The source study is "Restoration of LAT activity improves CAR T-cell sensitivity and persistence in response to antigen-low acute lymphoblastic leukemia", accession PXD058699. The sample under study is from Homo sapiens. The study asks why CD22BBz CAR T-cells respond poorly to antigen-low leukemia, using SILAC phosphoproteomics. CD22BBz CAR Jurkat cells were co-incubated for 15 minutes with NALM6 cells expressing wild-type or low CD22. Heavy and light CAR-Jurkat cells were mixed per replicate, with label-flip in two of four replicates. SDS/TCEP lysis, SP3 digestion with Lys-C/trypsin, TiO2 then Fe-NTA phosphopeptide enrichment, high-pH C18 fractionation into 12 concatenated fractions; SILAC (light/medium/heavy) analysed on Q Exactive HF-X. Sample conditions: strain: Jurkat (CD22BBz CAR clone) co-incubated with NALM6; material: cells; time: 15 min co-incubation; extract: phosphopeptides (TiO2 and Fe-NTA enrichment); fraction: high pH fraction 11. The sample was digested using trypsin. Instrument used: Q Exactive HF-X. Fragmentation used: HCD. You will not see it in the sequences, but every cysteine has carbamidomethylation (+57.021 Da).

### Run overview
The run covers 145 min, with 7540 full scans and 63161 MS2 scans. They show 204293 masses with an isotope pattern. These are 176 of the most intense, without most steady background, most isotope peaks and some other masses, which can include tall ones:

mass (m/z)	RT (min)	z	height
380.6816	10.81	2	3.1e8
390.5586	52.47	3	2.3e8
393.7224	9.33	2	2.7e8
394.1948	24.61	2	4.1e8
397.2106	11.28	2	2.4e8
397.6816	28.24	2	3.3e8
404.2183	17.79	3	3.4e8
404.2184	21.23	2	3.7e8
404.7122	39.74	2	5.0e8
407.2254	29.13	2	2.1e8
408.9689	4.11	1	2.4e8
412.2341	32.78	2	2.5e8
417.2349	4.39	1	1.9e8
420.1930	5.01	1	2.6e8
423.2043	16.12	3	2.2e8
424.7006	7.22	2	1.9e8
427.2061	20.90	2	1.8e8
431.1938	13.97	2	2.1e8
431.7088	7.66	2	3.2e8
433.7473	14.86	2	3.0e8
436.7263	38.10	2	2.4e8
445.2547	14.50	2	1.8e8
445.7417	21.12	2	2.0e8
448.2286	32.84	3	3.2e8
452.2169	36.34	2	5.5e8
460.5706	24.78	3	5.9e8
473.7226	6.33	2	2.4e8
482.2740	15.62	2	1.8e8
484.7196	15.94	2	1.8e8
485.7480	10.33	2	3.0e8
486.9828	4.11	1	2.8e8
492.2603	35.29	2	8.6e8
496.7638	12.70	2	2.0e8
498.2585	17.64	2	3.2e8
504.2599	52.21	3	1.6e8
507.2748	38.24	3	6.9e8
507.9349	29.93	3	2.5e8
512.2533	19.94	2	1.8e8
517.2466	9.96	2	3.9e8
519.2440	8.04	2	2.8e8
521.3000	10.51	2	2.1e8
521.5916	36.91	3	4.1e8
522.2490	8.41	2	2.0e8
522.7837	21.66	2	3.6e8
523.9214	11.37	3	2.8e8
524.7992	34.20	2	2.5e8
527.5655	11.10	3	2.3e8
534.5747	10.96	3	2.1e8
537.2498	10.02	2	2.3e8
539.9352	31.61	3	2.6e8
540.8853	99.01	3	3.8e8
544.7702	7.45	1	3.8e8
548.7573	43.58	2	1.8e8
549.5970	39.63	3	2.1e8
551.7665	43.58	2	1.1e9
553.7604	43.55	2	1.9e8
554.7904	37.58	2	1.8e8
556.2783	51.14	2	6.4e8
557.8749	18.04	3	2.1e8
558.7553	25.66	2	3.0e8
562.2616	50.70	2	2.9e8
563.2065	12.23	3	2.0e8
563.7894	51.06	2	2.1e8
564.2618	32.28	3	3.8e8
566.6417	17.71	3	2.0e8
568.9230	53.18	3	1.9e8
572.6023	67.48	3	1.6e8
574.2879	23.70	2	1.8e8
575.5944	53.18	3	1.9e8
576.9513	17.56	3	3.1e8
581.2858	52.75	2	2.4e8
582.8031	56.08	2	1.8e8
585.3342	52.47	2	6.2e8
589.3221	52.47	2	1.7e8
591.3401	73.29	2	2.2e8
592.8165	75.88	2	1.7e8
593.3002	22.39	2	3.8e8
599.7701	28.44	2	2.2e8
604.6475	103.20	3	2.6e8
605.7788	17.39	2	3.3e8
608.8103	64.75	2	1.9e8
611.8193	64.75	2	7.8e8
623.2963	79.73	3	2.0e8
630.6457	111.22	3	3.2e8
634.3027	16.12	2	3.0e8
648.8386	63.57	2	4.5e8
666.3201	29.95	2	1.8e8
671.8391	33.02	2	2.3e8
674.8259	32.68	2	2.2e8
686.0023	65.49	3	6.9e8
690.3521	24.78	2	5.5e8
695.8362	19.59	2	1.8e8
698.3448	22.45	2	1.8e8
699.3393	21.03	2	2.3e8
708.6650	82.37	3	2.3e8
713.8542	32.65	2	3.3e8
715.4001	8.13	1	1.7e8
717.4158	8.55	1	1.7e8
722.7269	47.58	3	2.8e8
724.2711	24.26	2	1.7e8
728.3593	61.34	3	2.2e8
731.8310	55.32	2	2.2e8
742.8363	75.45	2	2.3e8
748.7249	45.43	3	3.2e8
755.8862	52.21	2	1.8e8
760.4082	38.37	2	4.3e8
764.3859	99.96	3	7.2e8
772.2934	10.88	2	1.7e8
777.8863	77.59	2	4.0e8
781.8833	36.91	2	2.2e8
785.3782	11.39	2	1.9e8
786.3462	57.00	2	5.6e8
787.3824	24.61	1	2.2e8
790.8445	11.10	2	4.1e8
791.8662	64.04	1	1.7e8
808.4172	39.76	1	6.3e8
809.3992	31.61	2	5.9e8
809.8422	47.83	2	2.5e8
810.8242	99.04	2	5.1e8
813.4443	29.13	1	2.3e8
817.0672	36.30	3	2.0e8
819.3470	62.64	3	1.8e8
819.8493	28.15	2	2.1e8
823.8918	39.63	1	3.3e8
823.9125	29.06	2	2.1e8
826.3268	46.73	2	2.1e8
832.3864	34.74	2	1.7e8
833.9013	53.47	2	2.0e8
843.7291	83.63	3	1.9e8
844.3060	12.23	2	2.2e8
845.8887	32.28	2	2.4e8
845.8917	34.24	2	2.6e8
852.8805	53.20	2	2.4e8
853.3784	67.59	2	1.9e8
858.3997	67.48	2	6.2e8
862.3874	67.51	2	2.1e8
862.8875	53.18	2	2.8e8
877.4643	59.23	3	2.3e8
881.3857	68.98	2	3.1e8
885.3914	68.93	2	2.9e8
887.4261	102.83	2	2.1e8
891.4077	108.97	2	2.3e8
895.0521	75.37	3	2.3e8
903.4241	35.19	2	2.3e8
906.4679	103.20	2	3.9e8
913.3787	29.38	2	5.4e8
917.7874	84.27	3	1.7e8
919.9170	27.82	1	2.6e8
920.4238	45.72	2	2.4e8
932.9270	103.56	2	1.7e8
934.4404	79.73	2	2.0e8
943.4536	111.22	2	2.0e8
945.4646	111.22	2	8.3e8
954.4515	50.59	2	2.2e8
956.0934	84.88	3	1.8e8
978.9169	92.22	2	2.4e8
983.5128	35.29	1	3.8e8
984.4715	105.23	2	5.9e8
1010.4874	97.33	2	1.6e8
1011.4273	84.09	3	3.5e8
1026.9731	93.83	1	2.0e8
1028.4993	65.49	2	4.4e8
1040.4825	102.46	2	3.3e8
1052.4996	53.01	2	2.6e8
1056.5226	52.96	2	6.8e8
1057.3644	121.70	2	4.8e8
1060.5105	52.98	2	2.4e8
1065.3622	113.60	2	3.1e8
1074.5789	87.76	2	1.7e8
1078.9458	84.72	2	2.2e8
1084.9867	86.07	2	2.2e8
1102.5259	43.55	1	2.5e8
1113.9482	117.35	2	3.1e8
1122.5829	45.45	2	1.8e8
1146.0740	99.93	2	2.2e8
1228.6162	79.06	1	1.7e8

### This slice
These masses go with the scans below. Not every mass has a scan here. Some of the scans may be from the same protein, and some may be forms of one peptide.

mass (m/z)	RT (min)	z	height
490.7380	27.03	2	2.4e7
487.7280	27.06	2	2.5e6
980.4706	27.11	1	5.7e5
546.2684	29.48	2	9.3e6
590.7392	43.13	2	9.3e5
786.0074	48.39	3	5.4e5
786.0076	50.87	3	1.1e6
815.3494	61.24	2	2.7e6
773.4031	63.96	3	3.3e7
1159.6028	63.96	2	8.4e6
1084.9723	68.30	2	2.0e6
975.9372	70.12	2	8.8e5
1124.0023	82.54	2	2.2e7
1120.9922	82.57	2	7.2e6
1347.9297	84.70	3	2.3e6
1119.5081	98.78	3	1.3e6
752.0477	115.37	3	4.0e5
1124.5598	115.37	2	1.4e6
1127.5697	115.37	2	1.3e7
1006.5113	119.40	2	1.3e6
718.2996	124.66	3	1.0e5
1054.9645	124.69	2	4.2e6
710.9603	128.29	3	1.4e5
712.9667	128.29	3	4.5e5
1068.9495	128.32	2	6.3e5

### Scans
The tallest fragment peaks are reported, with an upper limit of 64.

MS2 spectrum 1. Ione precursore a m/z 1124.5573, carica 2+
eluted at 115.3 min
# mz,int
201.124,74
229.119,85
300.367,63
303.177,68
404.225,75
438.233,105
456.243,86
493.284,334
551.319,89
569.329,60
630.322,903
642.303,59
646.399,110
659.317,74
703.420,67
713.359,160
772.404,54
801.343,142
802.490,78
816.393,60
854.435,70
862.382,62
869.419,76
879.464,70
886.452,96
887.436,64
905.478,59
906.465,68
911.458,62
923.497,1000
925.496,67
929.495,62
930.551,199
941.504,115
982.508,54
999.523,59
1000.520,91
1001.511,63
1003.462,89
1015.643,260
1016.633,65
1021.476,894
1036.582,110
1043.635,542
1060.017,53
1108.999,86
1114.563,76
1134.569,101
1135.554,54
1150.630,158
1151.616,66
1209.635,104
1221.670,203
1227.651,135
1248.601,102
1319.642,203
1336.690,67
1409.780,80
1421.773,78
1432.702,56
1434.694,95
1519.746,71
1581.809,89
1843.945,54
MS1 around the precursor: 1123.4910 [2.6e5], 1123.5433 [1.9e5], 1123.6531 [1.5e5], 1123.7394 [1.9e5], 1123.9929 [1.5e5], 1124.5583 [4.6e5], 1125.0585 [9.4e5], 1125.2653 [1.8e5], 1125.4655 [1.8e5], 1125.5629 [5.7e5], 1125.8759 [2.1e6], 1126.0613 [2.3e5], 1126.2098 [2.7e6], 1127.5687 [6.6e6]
Proposed sequence: EVIGGLCSLANIPLT(+79.97)PETQR
ID confidence: confident
Close rivals: none found
Annotation: 923.497: y8-H3PO4+, 630.322: y5+, 1021.476: y8+, 1221.670: y11-H3PO4+, 1319.642: y11+, 713.359: y6-H3PO4+, 1150.630: y10-H3PO4+, 1227.651: b12+, 1036.582: y9-H3PO4+, 438.233: b5-H2O+, 1209.635: b12-H2O+, 1248.601: y10+, 1134.569: y9+, 1000.520: b10+, 1581.809: y14-H3PO4+, 551.319: b6-H2O+, 1003.462: y8-H2O+, 456.243: b5+, 229.119: b2+, 1421.773: y13-H3PO4+, 1114.563: b11+, 404.225: y3+, 201.124: a2+, 1519.746: y13+, 303.177: y2+, 1001.511: y18-H2O++, 911.458: b9-H2O+, 569.329: b6+, 816.393: b8+, 1432.702: y12+, 982.508: b10-H2O+, 1060.017: y19++

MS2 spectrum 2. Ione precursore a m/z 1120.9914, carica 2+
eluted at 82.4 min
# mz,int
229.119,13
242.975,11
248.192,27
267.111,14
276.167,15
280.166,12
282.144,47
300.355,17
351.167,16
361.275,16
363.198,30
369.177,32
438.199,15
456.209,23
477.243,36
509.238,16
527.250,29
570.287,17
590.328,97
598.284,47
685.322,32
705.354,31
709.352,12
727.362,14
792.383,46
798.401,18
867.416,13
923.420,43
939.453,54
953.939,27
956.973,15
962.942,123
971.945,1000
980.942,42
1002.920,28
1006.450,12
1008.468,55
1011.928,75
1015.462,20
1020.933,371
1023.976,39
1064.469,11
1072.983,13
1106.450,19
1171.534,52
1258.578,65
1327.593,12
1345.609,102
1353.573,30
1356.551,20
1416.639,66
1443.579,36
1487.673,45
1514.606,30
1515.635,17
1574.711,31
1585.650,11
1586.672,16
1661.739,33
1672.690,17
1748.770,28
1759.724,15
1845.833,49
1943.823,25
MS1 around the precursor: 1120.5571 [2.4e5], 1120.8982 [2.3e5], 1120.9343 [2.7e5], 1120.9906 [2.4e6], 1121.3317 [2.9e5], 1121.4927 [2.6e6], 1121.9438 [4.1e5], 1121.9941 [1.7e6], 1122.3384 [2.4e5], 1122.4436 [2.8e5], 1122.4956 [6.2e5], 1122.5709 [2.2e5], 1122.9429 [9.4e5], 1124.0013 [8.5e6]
Proposed sequence: LSPPSSSAASSYS(+79.97)FSDLNSTR
ID confidence: confident
Close rivals: none found
Annotation: 971.945: y19-H3PO4++, 1020.933: y19++, 1345.609: y12-H3PO4+, 590.328: y5+, 1011.928: y19-H2O++, 1416.639: y13-H3PO4+, 1258.578: y11-H3PO4+, 1008.468: y9-H3PO4+, 939.453: y8+, 1171.534: y10-H3PO4+, 1845.833: y18-H3PO4+, 282.144: int. SPP, 792.383: y7+, 1487.673: y14-H3PO4+, 923.420: y18-H3PO4++, 477.243: y4+, 1443.579: y12+, 1661.739: y16-H3PO4+, 369.177: int. SPPS, 1574.711: y15-H3PO4+, 705.354: y6+, 363.198: y3+, 1514.606: y13+, 527.250: int. PPSSSA, 1748.770: y17-H3PO4+, 1943.823: y18+, 456.209: int. PPSSS, 1356.551: y11+, 1015.462: y20-H3PO4++, 1106.450: y9+, 798.401: b9+, 1672.690: y15+, 1759.724: y16+, 276.167: y2+, 727.362: b8+, 867.416: b10-H2O+, 229.119: int. DL, 280.166: b3-H2O+, 709.352: b8-H2O+, 1585.650: y14+

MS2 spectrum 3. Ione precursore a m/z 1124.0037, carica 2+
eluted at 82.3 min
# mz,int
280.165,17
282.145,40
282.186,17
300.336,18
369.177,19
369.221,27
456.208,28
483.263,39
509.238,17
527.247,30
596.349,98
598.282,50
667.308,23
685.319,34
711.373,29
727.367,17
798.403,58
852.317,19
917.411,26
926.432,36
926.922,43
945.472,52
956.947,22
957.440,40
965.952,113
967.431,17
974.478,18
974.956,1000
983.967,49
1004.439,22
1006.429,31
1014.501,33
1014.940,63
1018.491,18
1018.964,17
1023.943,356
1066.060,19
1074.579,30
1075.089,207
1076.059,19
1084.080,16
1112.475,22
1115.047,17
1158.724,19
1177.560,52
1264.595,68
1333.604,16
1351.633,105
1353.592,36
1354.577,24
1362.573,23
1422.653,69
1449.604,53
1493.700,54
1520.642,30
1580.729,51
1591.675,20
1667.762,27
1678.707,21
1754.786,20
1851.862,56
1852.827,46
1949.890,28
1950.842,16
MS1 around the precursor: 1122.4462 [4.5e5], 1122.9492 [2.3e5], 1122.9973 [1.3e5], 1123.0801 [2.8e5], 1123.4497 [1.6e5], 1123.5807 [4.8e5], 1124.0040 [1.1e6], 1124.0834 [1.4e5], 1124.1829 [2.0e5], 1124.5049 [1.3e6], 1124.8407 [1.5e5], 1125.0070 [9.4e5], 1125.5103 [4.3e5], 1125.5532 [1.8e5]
Against scan 2, this peptide measures about 6.02 Da heavier. The peaks in common include that scan's b8+ and b9+. Moved by the same mass: scan 2's y2+ to 282.186, y3+ to 369.221, y4+ to 483.263, y5+ to 596.349, y6+ to 711.373.
Proposed sequence: LSPPSSSAASSYS(+79.97)FSDLNSTR(+6.02)
ID confidence: probable
Close rivals: none found
Annotation: 974.956: y19-H3PO4++, 1023.943: y19++, 1351.633: b14-H3PO4+, 596.349: y5+, 1422.653: y13-H3PO4+, 1264.595: y11-H3PO4+, 1014.940: y19-H2O++, 798.403: b9+, 1851.862: y18-H3PO4+, 1493.700: y14-H3PO4+, 1449.604: b14+, 1177.560: y10-H3PO4+, 945.472: y8+, 1580.729: y15-H3PO4+, 282.145: int. SPP, 483.263: y4+, 926.432: y18-H3PO4++, 1014.501: y9-H3PO4+, 1520.642: y13+, 527.247: int. PPSSSA, 711.373: y6+, 456.208: int. PPSSS, 1667.762: y16-H3PO4+, 369.221: y3+, 1362.573: y11+, 1112.475: y9+, 1678.707: y15+, 1591.675: y14+, 1754.786: y17-H3PO4+, 369.177: int. SPPS, 280.165: b3-H2O+, 727.367: b8+, 282.186: y2+

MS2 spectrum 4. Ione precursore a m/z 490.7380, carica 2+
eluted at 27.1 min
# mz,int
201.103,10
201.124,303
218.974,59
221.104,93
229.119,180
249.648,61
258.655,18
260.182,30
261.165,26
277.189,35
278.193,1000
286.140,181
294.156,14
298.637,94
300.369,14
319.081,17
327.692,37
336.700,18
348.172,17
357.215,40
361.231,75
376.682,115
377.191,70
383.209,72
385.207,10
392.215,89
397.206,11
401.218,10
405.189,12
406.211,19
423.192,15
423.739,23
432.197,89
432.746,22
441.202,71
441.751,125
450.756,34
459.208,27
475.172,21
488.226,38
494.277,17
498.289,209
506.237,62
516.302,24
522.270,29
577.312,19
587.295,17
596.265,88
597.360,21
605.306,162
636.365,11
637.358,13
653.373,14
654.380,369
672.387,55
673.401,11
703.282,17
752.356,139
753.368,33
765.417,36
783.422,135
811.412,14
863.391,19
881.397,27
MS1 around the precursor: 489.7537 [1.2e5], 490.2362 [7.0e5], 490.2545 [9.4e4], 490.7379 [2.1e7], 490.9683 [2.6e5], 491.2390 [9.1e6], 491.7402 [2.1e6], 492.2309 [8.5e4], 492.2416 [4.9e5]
Proposed sequence: VEGVHT(+79.97)PR(+6.02)
ID confidence: confident
Close rivals: none found
Annotation: 278.193: y2+, 654.380: y6-H3PO4+, 201.124: a2+, 498.289: y4-H3PO4+, 286.140: b3+, 229.119: b2+, 605.306: b6-H3PO4+, 752.356: y6+, 783.422: y7-H3PO4+, 441.751: precursor-H3PO4++, 376.682: y6++, 298.637: y4++, 392.215: y7-H3PO4++, 432.197: y7-H2O++, 596.265: y4+, 361.231: y3-H3PO4+, 441.202: y7++, 249.648: y4-H3PO4++, 357.215: a4+, 327.692: y6-H3PO4++, 260.182: y2-H2O+, 522.270: b5+, 459.208: y3+, 881.397: y7+, 261.165: y2-NH3+, 475.172: int. GVHT(+79.97), 597.360: y5-H3PO4+, 863.391: y7-H2O+, 703.282: b6+, 348.172: y5++, 494.277: a5+, 319.081: int. HT(+79.97), 294.156: int. GVH, 385.207: b4+

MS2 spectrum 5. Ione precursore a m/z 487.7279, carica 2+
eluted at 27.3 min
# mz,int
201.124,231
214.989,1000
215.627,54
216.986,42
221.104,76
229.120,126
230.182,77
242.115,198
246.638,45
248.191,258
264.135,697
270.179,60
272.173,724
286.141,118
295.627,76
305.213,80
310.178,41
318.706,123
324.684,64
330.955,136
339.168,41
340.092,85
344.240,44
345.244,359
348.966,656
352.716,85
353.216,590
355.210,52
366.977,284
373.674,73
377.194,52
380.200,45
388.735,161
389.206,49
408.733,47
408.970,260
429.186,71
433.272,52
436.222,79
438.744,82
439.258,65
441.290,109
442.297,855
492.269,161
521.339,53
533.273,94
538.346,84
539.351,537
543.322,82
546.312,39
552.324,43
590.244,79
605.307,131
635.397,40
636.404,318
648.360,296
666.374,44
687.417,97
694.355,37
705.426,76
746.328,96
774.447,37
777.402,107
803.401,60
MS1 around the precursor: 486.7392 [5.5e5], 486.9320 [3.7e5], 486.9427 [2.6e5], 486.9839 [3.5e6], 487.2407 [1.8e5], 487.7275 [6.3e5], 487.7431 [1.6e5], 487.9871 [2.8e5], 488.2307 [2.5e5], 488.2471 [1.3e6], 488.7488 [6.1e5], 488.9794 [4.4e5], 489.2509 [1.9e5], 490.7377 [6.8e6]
Relative to scan 4, the neutral mass is about 6.02 Da lighter. Shared peaks include scan 4's b2+ and b3+. Moved by the same mass, divided by the ion's charge: that scan's y2+ to 272.173, y4+ to 590.244, y4++ to 295.627, y6+ to 746.328, y6++ to 373.674.
Proposed sequence: VEGVHT(+79.97)PR
ID confidence: confident
Close rivals: none found
Annotation: 272.173: y2+, 648.360: y6-H3PO4+, 201.124: a2+, 492.269: y4-H3PO4+, 605.307: b6-H3PO4+, 229.120: b2+, 286.141: b3+, 777.402: y7-H3PO4+, 746.328: y6+, 438.744: precursor-H3PO4++, 590.244: y4+, 295.627: y4++, 373.674: y6++, 429.186: y7-H2O++, 324.684: y6-H3PO4++, 355.210: y3-H3PO4+, 389.206: y7-H3PO4++, 246.638: y4-H3PO4++

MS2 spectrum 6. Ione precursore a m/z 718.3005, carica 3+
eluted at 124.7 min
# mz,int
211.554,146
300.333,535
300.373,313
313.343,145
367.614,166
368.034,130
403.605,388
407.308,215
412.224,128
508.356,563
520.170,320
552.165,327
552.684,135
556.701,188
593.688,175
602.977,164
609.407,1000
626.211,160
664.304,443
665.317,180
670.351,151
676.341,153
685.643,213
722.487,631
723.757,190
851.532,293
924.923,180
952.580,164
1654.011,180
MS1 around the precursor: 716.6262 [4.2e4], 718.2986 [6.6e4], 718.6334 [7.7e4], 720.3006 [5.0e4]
Proposed sequence: M(+15.99)DNY(+79.97)ADLS(+79.97)DTELTTLLR(+6.02)
ID confidence: likely
Close rivals: M(+15.99)DNYADLS(+79.97)DT(+79.97)ELTTLLR(+6.02) (unlikely)
Annotation for the first candidate: 609.407: y5+, 722.487: y6+, 508.356: y4+, 851.532: y7+, 407.308: y3+, 685.643: precursor-H3PO4+++, 952.580: y8+

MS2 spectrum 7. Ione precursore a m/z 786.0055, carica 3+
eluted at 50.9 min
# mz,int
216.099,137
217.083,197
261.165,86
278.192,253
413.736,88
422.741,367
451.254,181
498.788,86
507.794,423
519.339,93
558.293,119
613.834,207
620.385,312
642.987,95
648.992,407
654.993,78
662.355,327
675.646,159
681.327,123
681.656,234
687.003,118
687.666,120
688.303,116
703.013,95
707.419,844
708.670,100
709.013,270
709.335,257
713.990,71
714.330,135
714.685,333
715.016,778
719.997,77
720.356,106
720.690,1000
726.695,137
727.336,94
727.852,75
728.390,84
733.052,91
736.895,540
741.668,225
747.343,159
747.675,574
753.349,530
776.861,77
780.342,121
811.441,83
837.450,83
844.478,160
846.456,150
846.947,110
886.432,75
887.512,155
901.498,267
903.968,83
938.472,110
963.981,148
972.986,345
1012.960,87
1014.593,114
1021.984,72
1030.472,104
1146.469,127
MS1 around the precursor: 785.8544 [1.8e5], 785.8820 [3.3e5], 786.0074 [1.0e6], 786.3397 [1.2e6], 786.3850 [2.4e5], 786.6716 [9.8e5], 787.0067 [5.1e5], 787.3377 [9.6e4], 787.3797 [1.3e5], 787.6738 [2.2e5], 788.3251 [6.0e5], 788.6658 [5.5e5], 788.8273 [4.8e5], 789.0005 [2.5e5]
Proposed sequence: TNS(+79.97)SDSER(+6.02)S(+79.97)PDLGHSTQIPR(+6.02)
ID confidence: possible
Close rivals: TNS(+79.97)S(+79.97)DSER(+6.02)SPDLGHSTQIPR(+6.02) (unlikely); TNS(+79.97)SDS(+79.97)ER(+6.02)SPDLGHSTQIPR(+6.02) (unlikely); TNSS(+79.97)DSER(+6.02)S(+79.97)PDLGHSTQIPR(+6.02) (unlikely)
Annotation for the first candidate: 707.419: y6+, 753.349: precursor-H3PO4+++, 507.794: y9++, 422.741: y7++, 620.385: y5+, 901.498: y8+, 278.192: y2+, 613.834: y11++, 451.254: y8++, 844.478: y7+, 216.099: b2+, 780.342: precursor-NH3+++, 1014.593: y9+, 938.472: y17-H3PO4++, 519.339: y4+, 413.736: y7-H2O++, 498.788: y9-H2O++, 261.165: y2-NH3+, 837.450: y15-H3PO4++, 886.432: y15++, 1021.984: y18-H3PO4++

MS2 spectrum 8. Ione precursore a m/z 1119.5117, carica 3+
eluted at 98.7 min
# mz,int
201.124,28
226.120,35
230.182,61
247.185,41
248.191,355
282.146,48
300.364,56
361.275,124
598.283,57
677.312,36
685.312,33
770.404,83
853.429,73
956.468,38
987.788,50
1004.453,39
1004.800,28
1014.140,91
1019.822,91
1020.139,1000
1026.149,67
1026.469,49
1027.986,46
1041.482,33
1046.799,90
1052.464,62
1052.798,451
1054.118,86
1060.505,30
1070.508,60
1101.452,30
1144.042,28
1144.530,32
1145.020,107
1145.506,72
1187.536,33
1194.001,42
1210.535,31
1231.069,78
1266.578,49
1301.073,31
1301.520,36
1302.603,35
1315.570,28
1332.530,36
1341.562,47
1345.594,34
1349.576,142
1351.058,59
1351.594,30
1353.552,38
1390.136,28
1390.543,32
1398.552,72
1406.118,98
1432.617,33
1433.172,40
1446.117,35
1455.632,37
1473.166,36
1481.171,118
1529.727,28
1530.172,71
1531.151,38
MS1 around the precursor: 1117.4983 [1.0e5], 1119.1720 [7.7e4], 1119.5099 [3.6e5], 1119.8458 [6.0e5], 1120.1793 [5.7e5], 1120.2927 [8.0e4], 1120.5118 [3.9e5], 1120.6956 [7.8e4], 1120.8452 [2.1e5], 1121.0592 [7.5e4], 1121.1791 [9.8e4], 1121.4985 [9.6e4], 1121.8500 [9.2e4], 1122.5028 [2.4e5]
Proposed sequence: LSPPSSSAASSYS(+79.97)FSDLNSTR(+6.02)GDADMYDLPK(+4.03)
ID confidence: possible
Close rivals: LSPPSSSAASS(+79.97)YSFSDLNSTR(+6.02)GDADMYDLPK(+4.03) (unlikely); LSPPSSSAASSYSFS(+79.97)DLNSTR(+6.02)GDADMYDLPK(+4.03) (unlikely); LSPPSSSAAS(+79.97)SYSFSDLNSTR(+6.02)GDADMYDLPK(+4.03) (unlikely)
Annotation for the first candidate: 1052.798: y29+++, 248.191: y2+, 361.275: y3+, 1481.171: y28-H3PO4++, 770.404: y6+, 1231.069: y22-H3PO4++, 853.429: y15++, 1530.172: y28++, 230.182: y2-H2O+, 1351.058: b26-NH3++, 1266.578: y23-H3PO4++, 282.146: int. SPP, 1027.986: y18++, 956.468: y8+, 1187.536: b24-H3PO4++, 1315.570: y23++, 201.124: b2+, 1144.042: y20-H3PO4++

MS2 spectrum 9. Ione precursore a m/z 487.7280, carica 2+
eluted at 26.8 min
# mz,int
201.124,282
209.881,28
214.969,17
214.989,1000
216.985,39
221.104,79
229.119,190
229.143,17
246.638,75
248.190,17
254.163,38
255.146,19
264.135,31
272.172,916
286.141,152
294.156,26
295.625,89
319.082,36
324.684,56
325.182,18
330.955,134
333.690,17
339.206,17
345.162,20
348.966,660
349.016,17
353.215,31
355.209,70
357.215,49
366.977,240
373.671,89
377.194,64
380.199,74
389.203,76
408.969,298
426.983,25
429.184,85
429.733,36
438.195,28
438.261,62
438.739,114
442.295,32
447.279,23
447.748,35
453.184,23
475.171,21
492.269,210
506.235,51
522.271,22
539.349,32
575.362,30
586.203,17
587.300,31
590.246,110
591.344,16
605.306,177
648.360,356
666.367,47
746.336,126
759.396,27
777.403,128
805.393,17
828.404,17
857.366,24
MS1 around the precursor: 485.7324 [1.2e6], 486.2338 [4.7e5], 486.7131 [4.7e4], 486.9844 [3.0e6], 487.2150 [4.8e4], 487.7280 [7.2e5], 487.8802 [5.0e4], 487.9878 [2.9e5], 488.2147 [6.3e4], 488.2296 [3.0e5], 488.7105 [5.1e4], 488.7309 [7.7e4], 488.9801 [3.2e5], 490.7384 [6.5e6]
Same precursor as scan 5 and at about the same time. Shared peaks include that scan's b2+, b3+, y2+, y4+, y4++, y6+ and y6++.
Proposed sequence: VEGVHT(+79.97)PR
ID confidence: confident
Close rivals: none found
Annotation: 272.172: y2+, 648.360: y6-H3PO4+, 201.124: a2+, 492.269: y4-H3PO4+, 229.119: b2+, 605.306: b6-H3PO4+, 286.141: b3+, 777.403: y7-H3PO4+, 746.336: y6+, 438.739: precursor-H3PO4++, 590.246: y4+, 295.625: y4++, 373.671: y6++, 429.184: y7-H2O++, 389.203: y7-H3PO4++, 246.638: y4-H3PO4++, 355.209: y3-H3PO4+, 324.684: y6-H3PO4++, 254.163: y2-H2O+, 319.082: int. HT(+79.97), 438.195: y7++, 294.156: int. GVH, 857.366: y7-H2O+, 453.184: y3+, 522.271: b5+, 475.171: int. GVHT(+79.97), 345.162: y5++, 255.146: y2-NH3+, 591.344: y5-H3PO4+

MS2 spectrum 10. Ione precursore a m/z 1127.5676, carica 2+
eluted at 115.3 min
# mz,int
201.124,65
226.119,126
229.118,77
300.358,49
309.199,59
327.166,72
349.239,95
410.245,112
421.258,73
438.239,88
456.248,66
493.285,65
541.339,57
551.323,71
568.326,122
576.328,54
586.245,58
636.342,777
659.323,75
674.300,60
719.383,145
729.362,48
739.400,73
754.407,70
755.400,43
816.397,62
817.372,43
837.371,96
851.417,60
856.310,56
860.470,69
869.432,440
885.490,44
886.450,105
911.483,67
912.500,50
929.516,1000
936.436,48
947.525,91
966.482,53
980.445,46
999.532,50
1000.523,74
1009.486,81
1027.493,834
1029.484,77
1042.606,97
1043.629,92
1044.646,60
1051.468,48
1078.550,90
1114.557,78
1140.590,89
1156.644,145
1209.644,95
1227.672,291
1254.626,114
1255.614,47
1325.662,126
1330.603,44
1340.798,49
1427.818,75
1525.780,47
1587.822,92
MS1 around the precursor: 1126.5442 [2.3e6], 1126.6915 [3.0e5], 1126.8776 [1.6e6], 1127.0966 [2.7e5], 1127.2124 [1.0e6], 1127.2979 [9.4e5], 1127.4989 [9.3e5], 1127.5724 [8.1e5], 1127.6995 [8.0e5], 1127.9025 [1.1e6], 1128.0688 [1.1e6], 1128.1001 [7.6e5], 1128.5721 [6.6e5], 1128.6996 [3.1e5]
Relative to scan 1, this peptide measures about 6.02 Da heavier. The peaks in common include scan 1's b2+, b5+, b8+, b10+ and b11+. Moved by the same mass: that scan's y2+ to 309.199, y3+ to 410.245, y5+ to 636.342, y8+ to 1027.493, y9+ to 1140.590.
Proposed sequence: EVIGGLCSLANIPLT(+79.97)PETQR(+6.02)
ID confidence: confident
Close rivals: none found
Annotation: 929.516: y8-H3PO4+, 1027.493: y8+, 636.342: y5+, 1227.672: y11-H3PO4+, 1156.644: y10-H3PO4+, 719.383: y6-H3PO4+, 1325.662: y11+, 1254.626: y10+, 410.245: y3+, 1042.606: y9-H3PO4+, 1209.644: b12-H2O+, 1587.822: y14-H3PO4+, 1140.590: y9+, 438.239: b5-H2O+, 1009.486: y8-H2O+, 1114.557: b11+, 229.118: b2+, 1427.818: y13-H3PO4+, 1000.523: b10+, 551.323: b6-H2O+, 911.483: b9-H2O+, 456.248: b5+, 201.124: a2+, 816.397: b8+, 309.199: y2+, 729.362: b7+, 1525.780: y13+

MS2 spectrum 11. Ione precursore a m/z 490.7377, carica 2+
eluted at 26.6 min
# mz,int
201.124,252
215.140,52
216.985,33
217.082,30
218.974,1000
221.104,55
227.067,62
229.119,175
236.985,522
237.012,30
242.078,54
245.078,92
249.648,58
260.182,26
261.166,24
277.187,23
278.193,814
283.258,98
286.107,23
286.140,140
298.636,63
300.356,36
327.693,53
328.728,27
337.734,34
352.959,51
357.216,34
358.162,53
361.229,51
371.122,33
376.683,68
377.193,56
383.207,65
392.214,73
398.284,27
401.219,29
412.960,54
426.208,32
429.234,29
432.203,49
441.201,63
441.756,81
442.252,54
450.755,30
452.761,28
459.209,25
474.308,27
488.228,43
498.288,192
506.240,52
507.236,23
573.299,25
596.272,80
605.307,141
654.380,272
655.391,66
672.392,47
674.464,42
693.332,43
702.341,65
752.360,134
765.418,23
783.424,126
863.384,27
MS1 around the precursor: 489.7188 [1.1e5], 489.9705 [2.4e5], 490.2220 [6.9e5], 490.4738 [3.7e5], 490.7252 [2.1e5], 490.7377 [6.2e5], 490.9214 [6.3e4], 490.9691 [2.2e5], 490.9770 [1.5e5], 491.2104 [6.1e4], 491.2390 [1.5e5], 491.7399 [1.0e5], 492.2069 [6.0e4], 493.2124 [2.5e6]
The same precursor as scan 4 and at about the same time. The peaks in common include scan 4's b3+, y2+, y3+, y4+, y4++, y6+, y6++ and y7++.
Proposed sequence: VEGVHT(+79.97)PR(+6.02)
ID confidence: confident
Close rivals: none found
Annotation: 278.193: y2+, 654.380: y6-H3PO4+, 201.124: a2+, 498.288: y4-H3PO4+, 229.119: b2+, 605.307: b6-H3PO4+, 286.140: b3+, 752.360: y6+, 783.424: y7-H3PO4+, 441.756: precursor-H3PO4++, 596.272: y4+, 392.214: y7-H3PO4++, 376.683: y6++, 441.201: y7++, 298.636: y4++, 249.648: y4-H3PO4++, 327.693: y6-H3PO4++, 361.229: y3-H3PO4+, 432.203: y7-H2O++, 863.384: y7-H2O+, 260.182: y2-H2O+, 459.209: y3+, 261.166: y2-NH3+

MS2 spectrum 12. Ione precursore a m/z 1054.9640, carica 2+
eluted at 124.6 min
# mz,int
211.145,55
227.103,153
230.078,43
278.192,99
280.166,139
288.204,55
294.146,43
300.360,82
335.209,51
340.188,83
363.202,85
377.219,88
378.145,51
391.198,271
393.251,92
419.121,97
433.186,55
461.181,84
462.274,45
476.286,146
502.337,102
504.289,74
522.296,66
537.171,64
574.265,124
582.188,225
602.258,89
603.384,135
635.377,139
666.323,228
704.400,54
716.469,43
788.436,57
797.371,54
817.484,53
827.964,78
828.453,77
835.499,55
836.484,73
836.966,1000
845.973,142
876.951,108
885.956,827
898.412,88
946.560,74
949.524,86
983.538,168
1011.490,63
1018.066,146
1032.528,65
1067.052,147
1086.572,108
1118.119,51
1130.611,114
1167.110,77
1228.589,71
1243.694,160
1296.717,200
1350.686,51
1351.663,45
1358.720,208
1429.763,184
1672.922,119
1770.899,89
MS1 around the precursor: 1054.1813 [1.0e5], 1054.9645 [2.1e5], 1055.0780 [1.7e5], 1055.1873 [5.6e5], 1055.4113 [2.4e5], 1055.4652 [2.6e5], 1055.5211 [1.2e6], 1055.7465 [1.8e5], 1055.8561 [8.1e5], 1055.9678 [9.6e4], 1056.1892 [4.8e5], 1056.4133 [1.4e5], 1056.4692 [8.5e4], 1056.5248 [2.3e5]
Proposed sequence: (+42.01)-M(+15.99)DNYADLS(+79.97)DTELTTLLR
ID confidence: probable
Close rivals: none found
Annotation: 582.188: b4+, 1358.720: y12-H3PO4+, 1429.763: y13-H3PO4+, 1243.694: y11-H3PO4+, 603.384: y5+, 1130.611: y10-H3PO4+, 502.337: y4+, 419.121: b3+, 946.560: y8+, 1228.589: y10+, 522.296: y9-H2O++, 288.204: y2+, 716.469: y6+

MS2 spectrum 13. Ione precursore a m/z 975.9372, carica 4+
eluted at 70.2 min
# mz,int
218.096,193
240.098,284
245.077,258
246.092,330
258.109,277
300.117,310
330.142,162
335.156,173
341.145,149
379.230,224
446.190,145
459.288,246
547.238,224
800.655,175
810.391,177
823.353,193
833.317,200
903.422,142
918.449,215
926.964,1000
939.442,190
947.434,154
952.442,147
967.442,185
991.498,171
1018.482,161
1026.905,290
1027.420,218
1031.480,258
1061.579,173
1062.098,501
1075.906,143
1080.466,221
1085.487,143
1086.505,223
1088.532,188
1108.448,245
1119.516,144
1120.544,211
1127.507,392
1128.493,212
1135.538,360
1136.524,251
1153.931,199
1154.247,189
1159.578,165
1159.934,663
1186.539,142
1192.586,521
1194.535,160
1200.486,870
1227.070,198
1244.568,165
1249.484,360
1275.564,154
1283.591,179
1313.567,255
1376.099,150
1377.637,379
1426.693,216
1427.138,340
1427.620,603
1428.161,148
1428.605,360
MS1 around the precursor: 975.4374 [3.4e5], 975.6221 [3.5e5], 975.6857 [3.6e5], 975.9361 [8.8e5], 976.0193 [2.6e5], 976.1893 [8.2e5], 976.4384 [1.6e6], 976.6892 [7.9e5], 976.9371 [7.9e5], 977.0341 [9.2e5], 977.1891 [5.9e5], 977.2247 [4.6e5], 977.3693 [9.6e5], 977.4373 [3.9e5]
Proposed sequence: STEQTTTNSVTSLNS(+79.97)PHSGLHTINGEGMEESQSPMK(+4.03)
ID confidence: likely
Close rivals: STEQTTTNSVTS(+79.97)LNSPHSGLHTINGEGMEESQSPMK(+4.03) (unlikely)
Annotation for the first candidate: 1427.620: y13+, 1127.507: y10+, 1377.637: y26-H3PO4++, 1135.538: y21++, 300.117: b3-H2O+, 1031.480: b10-H2O+, 1313.567: y12+, 547.238: b5+, 379.230: y3+, 1227.070: y23-H3PO4++, 939.442: y8+, 1283.591: y24-H3PO4++, 810.391: y7+, 1018.482: y19++, 1376.099: y25++, 446.190: b4+

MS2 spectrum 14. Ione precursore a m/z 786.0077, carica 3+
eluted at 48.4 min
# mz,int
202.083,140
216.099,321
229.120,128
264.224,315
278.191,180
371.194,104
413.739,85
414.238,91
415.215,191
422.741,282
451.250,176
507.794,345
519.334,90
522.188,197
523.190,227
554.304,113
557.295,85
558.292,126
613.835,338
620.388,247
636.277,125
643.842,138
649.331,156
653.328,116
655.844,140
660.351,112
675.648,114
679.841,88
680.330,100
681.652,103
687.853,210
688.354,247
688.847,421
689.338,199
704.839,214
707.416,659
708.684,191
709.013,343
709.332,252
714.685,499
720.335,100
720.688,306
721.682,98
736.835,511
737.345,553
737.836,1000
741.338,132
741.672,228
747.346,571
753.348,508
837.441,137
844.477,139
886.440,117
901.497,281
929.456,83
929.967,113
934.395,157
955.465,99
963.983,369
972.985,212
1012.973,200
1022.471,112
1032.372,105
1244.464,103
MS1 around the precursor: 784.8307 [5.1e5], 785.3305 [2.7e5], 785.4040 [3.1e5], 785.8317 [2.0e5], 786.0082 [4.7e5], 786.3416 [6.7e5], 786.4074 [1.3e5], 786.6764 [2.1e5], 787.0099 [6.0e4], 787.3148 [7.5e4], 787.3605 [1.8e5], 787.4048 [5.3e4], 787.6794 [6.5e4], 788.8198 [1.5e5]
Proposed sequence: TNS(+79.97)SDSER(+6.02)S(+79.97)PDLGHSTQIPR(+6.02)
ID confidence: possible
Close rivals: TNSS(+79.97)DSER(+6.02)S(+79.97)PDLGHSTQIPR(+6.02) (unlikely); TNS(+79.97)SDS(+79.97)ER(+6.02)SPDLGHSTQIPR(+6.02) (unlikely); TNSS(+79.97)DS(+79.97)ER(+6.02)SPDLGHSTQIPR(+6.02) (unlikely)
Annotation for the first candidate: 707.416: y6+, 753.348: precursor-H3PO4+++, 507.794: y9++, 613.835: y11++, 216.099: b2+, 422.741: y7++, 901.497: y8+, 620.388: y5+, 278.191: y2+, 451.250: y8++, 844.477: y7+, 837.441: y15-H3PO4++, 886.440: y15++, 1032.372: b9-H3PO4+, 1244.464: b11-H3PO4+, 414.238: y7-H2O++ 13C, 519.334: y4+, 413.739: y7-H2O++

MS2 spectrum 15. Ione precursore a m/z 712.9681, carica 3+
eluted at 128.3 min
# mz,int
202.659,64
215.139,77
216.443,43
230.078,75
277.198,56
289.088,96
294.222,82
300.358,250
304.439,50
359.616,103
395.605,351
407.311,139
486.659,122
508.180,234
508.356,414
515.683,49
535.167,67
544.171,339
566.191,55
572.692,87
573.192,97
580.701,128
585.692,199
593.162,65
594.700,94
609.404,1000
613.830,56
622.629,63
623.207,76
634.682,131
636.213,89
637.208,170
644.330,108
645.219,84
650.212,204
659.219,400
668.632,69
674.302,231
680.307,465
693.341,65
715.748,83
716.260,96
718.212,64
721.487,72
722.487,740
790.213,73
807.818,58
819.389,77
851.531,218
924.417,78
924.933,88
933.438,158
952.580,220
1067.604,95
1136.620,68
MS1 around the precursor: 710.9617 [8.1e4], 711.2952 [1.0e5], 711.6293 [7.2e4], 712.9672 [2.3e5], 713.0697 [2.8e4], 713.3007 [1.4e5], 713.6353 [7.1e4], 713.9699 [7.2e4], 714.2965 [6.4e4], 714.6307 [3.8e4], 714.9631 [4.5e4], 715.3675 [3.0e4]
Proposed sequence: MDNY(+79.97)ADLS(+79.97)DTELTTLLR(+6.02)
ID confidence: confident
Close rivals: none found
Annotation: 609.404: y5+, 722.487: y6+, 680.307: precursor-H3PO4+++, 508.356: y4+, 952.580: y8+, 851.531: y7+, 407.311: y3+, 1067.604: y9+, 294.222: y2+, 215.139: int. LT, 230.078: int. DN, 790.213: b6+, 1136.620: y10-H3PO4+, 277.198: y2-NH3+

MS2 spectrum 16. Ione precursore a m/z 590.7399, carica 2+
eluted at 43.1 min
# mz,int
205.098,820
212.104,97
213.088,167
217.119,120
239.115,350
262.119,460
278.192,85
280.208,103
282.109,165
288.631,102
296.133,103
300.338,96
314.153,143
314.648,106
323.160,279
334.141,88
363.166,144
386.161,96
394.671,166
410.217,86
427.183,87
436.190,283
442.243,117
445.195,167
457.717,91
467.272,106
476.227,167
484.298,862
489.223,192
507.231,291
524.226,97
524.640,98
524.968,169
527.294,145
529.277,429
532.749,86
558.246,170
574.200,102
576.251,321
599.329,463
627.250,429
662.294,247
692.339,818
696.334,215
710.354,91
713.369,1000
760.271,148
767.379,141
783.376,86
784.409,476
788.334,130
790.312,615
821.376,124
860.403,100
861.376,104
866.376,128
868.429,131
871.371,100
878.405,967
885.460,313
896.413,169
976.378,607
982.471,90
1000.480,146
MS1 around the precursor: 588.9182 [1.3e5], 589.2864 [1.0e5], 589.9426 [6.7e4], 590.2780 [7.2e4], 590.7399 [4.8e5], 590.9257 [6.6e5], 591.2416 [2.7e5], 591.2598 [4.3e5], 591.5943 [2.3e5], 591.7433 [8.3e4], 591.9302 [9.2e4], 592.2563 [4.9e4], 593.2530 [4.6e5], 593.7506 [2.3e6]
Proposed sequence: GFGEYSRS(+79.97)PT
ID confidence: probable
Close rivals: none found
Annotation: 878.405: y8-H3PO4+, 205.098: b2+, 692.339: y6-H3PO4+, 790.312: y6+, 976.378: y8+, 262.119: b3+, 529.277: y5-H3PO4+, 627.250: y5+, 866.376: b8-H3PO4+, 821.376: y7-H3PO4+, 217.119: y2+, 442.243: y4-H3PO4+, 574.200: int. YSRS(+79.97), 334.141: int. FGE

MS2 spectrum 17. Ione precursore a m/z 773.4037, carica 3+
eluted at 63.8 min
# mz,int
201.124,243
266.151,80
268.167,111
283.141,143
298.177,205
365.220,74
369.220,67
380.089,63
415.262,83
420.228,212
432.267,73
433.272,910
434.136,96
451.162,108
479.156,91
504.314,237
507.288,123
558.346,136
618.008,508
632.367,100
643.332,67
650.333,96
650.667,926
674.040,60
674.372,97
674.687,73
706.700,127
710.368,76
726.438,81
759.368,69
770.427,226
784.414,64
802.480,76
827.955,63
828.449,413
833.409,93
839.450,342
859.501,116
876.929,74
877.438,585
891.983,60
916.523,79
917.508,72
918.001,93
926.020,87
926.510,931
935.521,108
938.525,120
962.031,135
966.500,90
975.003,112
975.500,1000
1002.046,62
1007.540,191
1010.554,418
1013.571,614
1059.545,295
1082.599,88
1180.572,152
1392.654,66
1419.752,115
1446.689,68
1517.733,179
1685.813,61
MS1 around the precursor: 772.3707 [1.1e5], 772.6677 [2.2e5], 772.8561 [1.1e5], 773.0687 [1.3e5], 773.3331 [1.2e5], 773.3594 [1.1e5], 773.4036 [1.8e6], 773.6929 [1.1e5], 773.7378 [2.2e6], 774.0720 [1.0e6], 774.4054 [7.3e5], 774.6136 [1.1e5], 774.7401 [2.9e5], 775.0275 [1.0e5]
Proposed sequence: SLPAPVAQR(+6.02)PDS(+79.97)PGGGLQAPGQK(+4.03)
ID confidence: confident
Close rivals: none found
Annotation: 975.500: y19++, 926.510: y19-H3PO4++, 433.272: y4+, 1013.571: y11+, 877.438: y17++, 1010.554: y21-H3PO4++, 828.449: y17-H3PO4++, 1059.545: y21++, 201.124: b2+, 504.314: y5+, 298.177: b3+, 1180.572: y12+, 283.141: int. PGQ, 558.346: int. PVAQR(+6.02), 962.031: y20-H3PO4++, 706.700: y21+++, 507.288: y11++, 859.501: y9+, 268.167: int. APV, 632.367: y6+, 833.409: y16-NH3++, 966.500: y19-H2O++, 1082.599: y12-H3PO4+, 415.262: y4-H2O+, 266.151: int. PAP, 916.523: y10+, 802.480: y8+, 365.220: int. PAPV, 369.220: b4+, 1392.654: y14+, 380.089: int. PDS(+79.97)

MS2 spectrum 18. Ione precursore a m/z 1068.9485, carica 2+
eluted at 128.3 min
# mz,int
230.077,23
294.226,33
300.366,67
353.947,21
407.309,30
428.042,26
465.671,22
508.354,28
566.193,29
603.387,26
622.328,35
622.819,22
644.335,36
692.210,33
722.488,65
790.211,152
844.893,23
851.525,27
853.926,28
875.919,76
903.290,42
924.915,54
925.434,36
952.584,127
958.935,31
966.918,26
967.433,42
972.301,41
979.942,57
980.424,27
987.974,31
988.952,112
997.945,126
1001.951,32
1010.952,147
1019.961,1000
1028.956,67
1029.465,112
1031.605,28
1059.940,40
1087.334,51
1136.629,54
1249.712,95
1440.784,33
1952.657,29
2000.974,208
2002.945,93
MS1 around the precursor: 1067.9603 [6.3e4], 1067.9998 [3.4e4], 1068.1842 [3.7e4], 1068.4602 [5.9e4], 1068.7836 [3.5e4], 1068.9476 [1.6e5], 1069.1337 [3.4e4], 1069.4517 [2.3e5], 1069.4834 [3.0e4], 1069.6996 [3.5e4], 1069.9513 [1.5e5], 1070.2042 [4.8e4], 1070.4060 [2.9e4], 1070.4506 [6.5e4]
The same neutral mass as scan 15, in a different charge state and at about the same time. Shared peaks include scan 15's b6+, y2+, y3+, y4+, y6+, y7+ and y8+.
Proposed sequence: MDNY(+79.97)ADLS(+79.97)DTELTTLLR(+6.02)
ID confidence: confident
Close rivals: none found
Annotation: 1019.961: precursor-H3PO4++, 790.211: b6+, 952.584: y8+, 1249.712: y11-H3PO4+, 722.488: y6+, 1136.629: y10-H3PO4+, 1087.334: b9-H3PO4+, 903.290: b7+, 972.301: b8-H3PO4+, 1059.940: precursor-H2O++, 294.226: y2+, 407.309: y3+, 508.354: y4+, 851.525: y7+, 230.077: int. DN

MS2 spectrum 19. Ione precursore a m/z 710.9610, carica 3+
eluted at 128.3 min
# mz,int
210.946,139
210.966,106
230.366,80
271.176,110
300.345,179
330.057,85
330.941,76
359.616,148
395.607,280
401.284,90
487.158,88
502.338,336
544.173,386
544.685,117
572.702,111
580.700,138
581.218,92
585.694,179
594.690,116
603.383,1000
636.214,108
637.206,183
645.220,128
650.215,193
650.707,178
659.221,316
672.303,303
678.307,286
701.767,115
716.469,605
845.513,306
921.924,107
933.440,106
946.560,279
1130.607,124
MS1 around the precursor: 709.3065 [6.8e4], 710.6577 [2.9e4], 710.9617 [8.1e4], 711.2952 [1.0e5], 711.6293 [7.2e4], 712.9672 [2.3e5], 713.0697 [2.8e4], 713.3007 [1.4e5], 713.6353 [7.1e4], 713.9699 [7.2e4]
Relative to scan 18, the neutral mass is about 6.02 Da lighter. Moved by the same mass: scan 18's y3+ to 401.284, y4+ to 502.338, y6+ to 716.469, y7+ to 845.513, y8+ to 946.560.
Proposed sequence: MDNY(+79.97)ADLS(+79.97)DTELTTLLR
ID confidence: probable
Close rivals: none found
Annotation: 603.383: y5+, 716.469: y6+, 502.338: y4+, 845.513: y7+, 678.307: precursor-H3PO4+++, 946.560: y8+, 1130.607: y10-H3PO4+, 271.176: y2-NH3+, 401.284: y3+

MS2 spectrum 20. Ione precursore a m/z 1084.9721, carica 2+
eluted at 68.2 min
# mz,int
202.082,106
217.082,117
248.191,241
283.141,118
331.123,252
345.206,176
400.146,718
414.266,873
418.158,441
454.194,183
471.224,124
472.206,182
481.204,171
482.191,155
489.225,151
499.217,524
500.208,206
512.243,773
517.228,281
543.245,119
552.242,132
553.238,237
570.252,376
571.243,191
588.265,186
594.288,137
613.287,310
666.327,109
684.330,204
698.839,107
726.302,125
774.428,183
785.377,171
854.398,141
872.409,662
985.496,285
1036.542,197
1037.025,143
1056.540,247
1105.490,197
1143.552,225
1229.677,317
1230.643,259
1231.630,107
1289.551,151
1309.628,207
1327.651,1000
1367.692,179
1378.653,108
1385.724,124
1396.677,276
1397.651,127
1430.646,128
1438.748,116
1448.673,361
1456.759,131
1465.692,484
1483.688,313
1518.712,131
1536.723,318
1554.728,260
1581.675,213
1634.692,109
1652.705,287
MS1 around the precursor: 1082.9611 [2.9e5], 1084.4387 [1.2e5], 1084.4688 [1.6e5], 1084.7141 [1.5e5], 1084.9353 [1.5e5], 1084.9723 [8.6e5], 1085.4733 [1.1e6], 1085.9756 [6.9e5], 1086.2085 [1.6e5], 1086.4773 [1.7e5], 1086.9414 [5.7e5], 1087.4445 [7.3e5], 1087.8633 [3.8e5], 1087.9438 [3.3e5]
Proposed sequence: TDNSVASS(+79.97)PSSAISTATPS(+79.97)PK(+4.03)
ID confidence: confident
Close rivals: none found
Annotation: 1327.651: y13+, 414.266: y4-H3PO4+, 512.243: y4+, 400.146: b4-H2O+, 872.409: y8+, 499.217: b5-H2O+, 418.158: b4+, 570.252: b6-H2O+, 1229.677: y13-H3PO4+, 1483.688: y15-H3PO4+, 613.287: y5+, 1652.705: y16+, 985.496: y9+, 517.228: b5+, 1396.677: y14-H3PO4+, 1554.728: y16-H3PO4+, 331.123: b3+, 1056.540: y10+, 248.191: y2+, 1143.552: y11+, 1581.675: y15+, 1309.628: y13-H2O+, 500.208: b5-NH3+, 684.330: y6+, 571.243: b6-NH3+, 588.265: b6+, 774.428: y8-H3PO4+, 785.377: y7+, 854.398: y8-H2O+, 217.082: b2+, 666.327: y6-H2O+, 1634.692: y16-H2O+, 698.839: y14-H3PO4++, 202.082: int. NS

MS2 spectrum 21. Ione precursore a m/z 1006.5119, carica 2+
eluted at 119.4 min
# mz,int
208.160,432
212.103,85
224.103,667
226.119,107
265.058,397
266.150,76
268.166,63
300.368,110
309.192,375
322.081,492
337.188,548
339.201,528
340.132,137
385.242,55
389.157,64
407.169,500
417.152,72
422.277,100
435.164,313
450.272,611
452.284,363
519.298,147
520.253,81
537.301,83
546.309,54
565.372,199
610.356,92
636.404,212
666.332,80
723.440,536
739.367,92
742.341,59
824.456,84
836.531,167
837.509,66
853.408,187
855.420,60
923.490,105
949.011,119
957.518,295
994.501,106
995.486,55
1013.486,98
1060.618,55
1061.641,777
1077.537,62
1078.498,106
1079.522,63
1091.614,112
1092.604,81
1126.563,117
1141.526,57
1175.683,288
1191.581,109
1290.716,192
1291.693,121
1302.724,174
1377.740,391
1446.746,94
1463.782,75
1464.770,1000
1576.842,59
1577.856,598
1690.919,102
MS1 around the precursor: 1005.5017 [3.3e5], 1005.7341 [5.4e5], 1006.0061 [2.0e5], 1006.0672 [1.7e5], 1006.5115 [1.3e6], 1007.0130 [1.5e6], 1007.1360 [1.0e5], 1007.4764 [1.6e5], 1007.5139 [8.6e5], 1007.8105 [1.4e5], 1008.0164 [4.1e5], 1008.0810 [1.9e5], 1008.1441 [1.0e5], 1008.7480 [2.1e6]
Proposed sequence: S(+79.97)PGLLSSDNPQLSALLMGK(+4.03)
ID confidence: confident
Close rivals: none found
Annotation: 1464.770: y14+, 1061.641: y10+, 224.103: b3-H3PO4+, 450.272: b5-H3PO4+, 1577.856: y15+, 337.188: b4-H3PO4+, 723.440: y7+, 339.201: y3+, 407.169: a4+, 322.081: b3+, 208.160: y2+, 265.058: b2+, 1377.740: y13+, 452.284: y4+, 435.164: b4+, 957.518: precursor-H3PO4++, 1175.683: y11+, 636.404: y6+, 565.372: y5+, 1290.716: y12+, 853.408: b9-H3PO4+, 836.531: y8+, 226.119: int. PQ, 1690.919: y16+, 1446.746: y14-H2O+, 610.356: int. PQLSAL, 739.367: b8-H3PO4+, 212.103: int. NP, 537.301: b6-H3PO4+, 417.152: b4-H2O+, 268.166: int. PGL, 385.242: int. LSAL

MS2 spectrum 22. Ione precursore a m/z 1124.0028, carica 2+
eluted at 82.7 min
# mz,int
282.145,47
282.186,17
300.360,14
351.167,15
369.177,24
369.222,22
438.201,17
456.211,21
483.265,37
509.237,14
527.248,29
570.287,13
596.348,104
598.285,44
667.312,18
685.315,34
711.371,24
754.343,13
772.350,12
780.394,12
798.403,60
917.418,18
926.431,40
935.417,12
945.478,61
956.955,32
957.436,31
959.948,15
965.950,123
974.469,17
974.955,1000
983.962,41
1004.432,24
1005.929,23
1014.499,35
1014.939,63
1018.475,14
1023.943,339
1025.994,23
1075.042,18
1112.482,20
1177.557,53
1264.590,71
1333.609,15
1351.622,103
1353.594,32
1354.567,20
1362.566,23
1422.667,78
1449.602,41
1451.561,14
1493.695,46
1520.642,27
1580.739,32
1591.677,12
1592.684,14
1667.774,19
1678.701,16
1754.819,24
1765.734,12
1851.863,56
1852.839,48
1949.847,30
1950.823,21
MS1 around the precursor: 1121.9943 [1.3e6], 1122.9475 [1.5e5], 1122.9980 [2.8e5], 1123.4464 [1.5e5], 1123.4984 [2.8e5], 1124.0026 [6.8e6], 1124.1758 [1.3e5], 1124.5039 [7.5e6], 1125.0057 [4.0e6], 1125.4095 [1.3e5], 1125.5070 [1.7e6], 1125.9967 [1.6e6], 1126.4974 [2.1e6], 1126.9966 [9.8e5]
Same precursor as scan 3 and at about the same time. Shared peaks include that scan's y6+, y8+, y9+, y11+, y13+, y14+, y15+ and y19++.
Proposed sequence: LSPPSSSAASSYS(+79.97)FSDLNSTR(+6.02)
ID confidence: probable
Close rivals: LSPPSSSAASSYSFS(+79.97)DLNSTR(+6.02) (unlikely)
Annotation for the first candidate: 974.955: y19-H3PO4++, 1023.943: y19++, 596.348: y5+, 1351.622: b14-H3PO4+, 1422.667: y13-H3PO4+, 1264.590: y11-H3PO4+, 1014.939: y19-H2O++, 945.478: y8+, 798.403: b9+, 1851.863: y18-H3PO4+, 1177.557: y10-H3PO4+, 282.145: int. SPP, 1493.695: y14-H3PO4+, 1449.602: b14+, 926.431: y18-H3PO4++, 483.265: y4+, 1014.499: y9-H3PO4+, 1580.739: y15-H3PO4+, 1949.847: y18+, 527.248: int. PPSSSA, 1520.642: y13+, 1754.819: y17-H3PO4+, 369.177: int. SPPS, 711.371: y6+, 1362.566: y11+, 369.222: y3+, 456.211: int. PPSSS, 1112.482: y9+, 1667.774: y16-H3PO4+, 282.186: y2+, 1678.701: y15+, 1018.475: y20-H3PO4++, 1592.684: y14+ 13C, 1591.677: y14+, 780.394: b9-H2O+, 1765.734: y16+

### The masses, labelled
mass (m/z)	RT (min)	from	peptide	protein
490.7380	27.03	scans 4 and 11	VEGVHT(+79.97)PR(+6.02)	PACS1
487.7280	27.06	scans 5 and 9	VEGVHT(+79.97)PR	PACS1
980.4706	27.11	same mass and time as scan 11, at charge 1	VEGVHT(+79.97)PR(+6.02)	PACS1
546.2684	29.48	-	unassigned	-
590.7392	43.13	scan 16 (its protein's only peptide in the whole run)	GFGEYSRS(+79.97)PT	ABRAXAS1 (rests on one peptide)
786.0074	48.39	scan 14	TNS(+79.97)SDSER(+6.02)S(+79.97)PDLGHSTQIPR(+6.02) (site uncertain)	PACS1
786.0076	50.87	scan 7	TNS(+79.97)SDSER(+6.02)S(+79.97)PDLGHSTQIPR(+6.02) (site uncertain)	PACS1
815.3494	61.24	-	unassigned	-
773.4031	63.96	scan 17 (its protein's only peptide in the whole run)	SLPAPVAQR(+6.02)PDS(+79.97)PGGGLQAPGQK(+4.03)	HABP4 (rests on one peptide)
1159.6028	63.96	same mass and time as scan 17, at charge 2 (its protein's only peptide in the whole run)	SLPAPVAQR(+6.02)PDS(+79.97)PGGGLQAPGQK(+4.03)	HABP4 (rests on one peptide)
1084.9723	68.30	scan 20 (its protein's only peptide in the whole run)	TDNSVASS(+79.97)PSSAISTATPS(+79.97)PK(+4.03)	KDM6A (rests on one peptide)
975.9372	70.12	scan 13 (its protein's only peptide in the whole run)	STEQTTTNSVTSLNS(+79.97)PHSGLHTINGEGMEESQSPMK(+4.03) (uncertain)	KDM6A, if the peptide is right (rests on one peptide)
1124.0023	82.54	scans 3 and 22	LSPPSSSAASSYS(+79.97)FSDLNSTR(+6.02)	EMD
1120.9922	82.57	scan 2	LSPPSSSAASSYS(+79.97)FSDLNSTR	EMD
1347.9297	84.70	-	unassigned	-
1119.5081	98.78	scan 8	LSPPSSSAASSYS(+79.97)FSDLNSTR(+6.02)GDADMYDLPK(+4.03) (site uncertain)	EMD
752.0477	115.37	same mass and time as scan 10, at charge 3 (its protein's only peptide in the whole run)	EVIGGLCSLANIPLT(+79.97)PETQR(+6.02)	TFAP4 (rests on one peptide)
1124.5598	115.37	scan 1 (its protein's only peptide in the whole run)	EVIGGLCSLANIPLT(+79.97)PETQR	TFAP4 (rests on one peptide)
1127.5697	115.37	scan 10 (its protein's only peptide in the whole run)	EVIGGLCSLANIPLT(+79.97)PETQR(+6.02)	TFAP4 (rests on one peptide)
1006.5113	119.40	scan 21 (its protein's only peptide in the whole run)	S(+79.97)PGLLSSDNPQLSALLMGK(+4.03)	KDM6A (rests on one peptide)
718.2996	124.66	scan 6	M(+15.99)DNY(+79.97)ADLS(+79.97)DTELTTLLR(+6.02) (site uncertain)	EMD
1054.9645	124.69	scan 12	(+42.01)-M(+15.99)DNYADLS(+79.97)DTELTTLLR	EMD
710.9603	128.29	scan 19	MDNY(+79.97)ADLS(+79.97)DTELTTLLR	EMD
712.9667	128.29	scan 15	MDNY(+79.97)ADLS(+79.97)DTELTTLLR(+6.02)	EMD
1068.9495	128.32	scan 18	MDNY(+79.97)ADLS(+79.97)DTELTTLLR(+6.02)	EMD

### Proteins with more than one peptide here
- Scans 2, 3, 6, 8, 12, 15, 18, 19 and 22: 3 peptides of Emerin (EMD, P50402). These scans cover residues 1-17 and 48-78 of its 254 residues.
- Scans 4, 5, 7, 9, 11 and 14: 2 peptides of Phosphofurin acidic cluster sorting protein 1 (PACS1, Q6VY07). These scans cover residues 499-506 and 526-545 of its 963 residues.
- Scans 20 and 21: 2 peptides of Lysine-specific demethylase 6A (KDM6A, O15550). These scans cover residues 769-787 and 811-831 of its 1401 residues. Scan 13 may belong here too.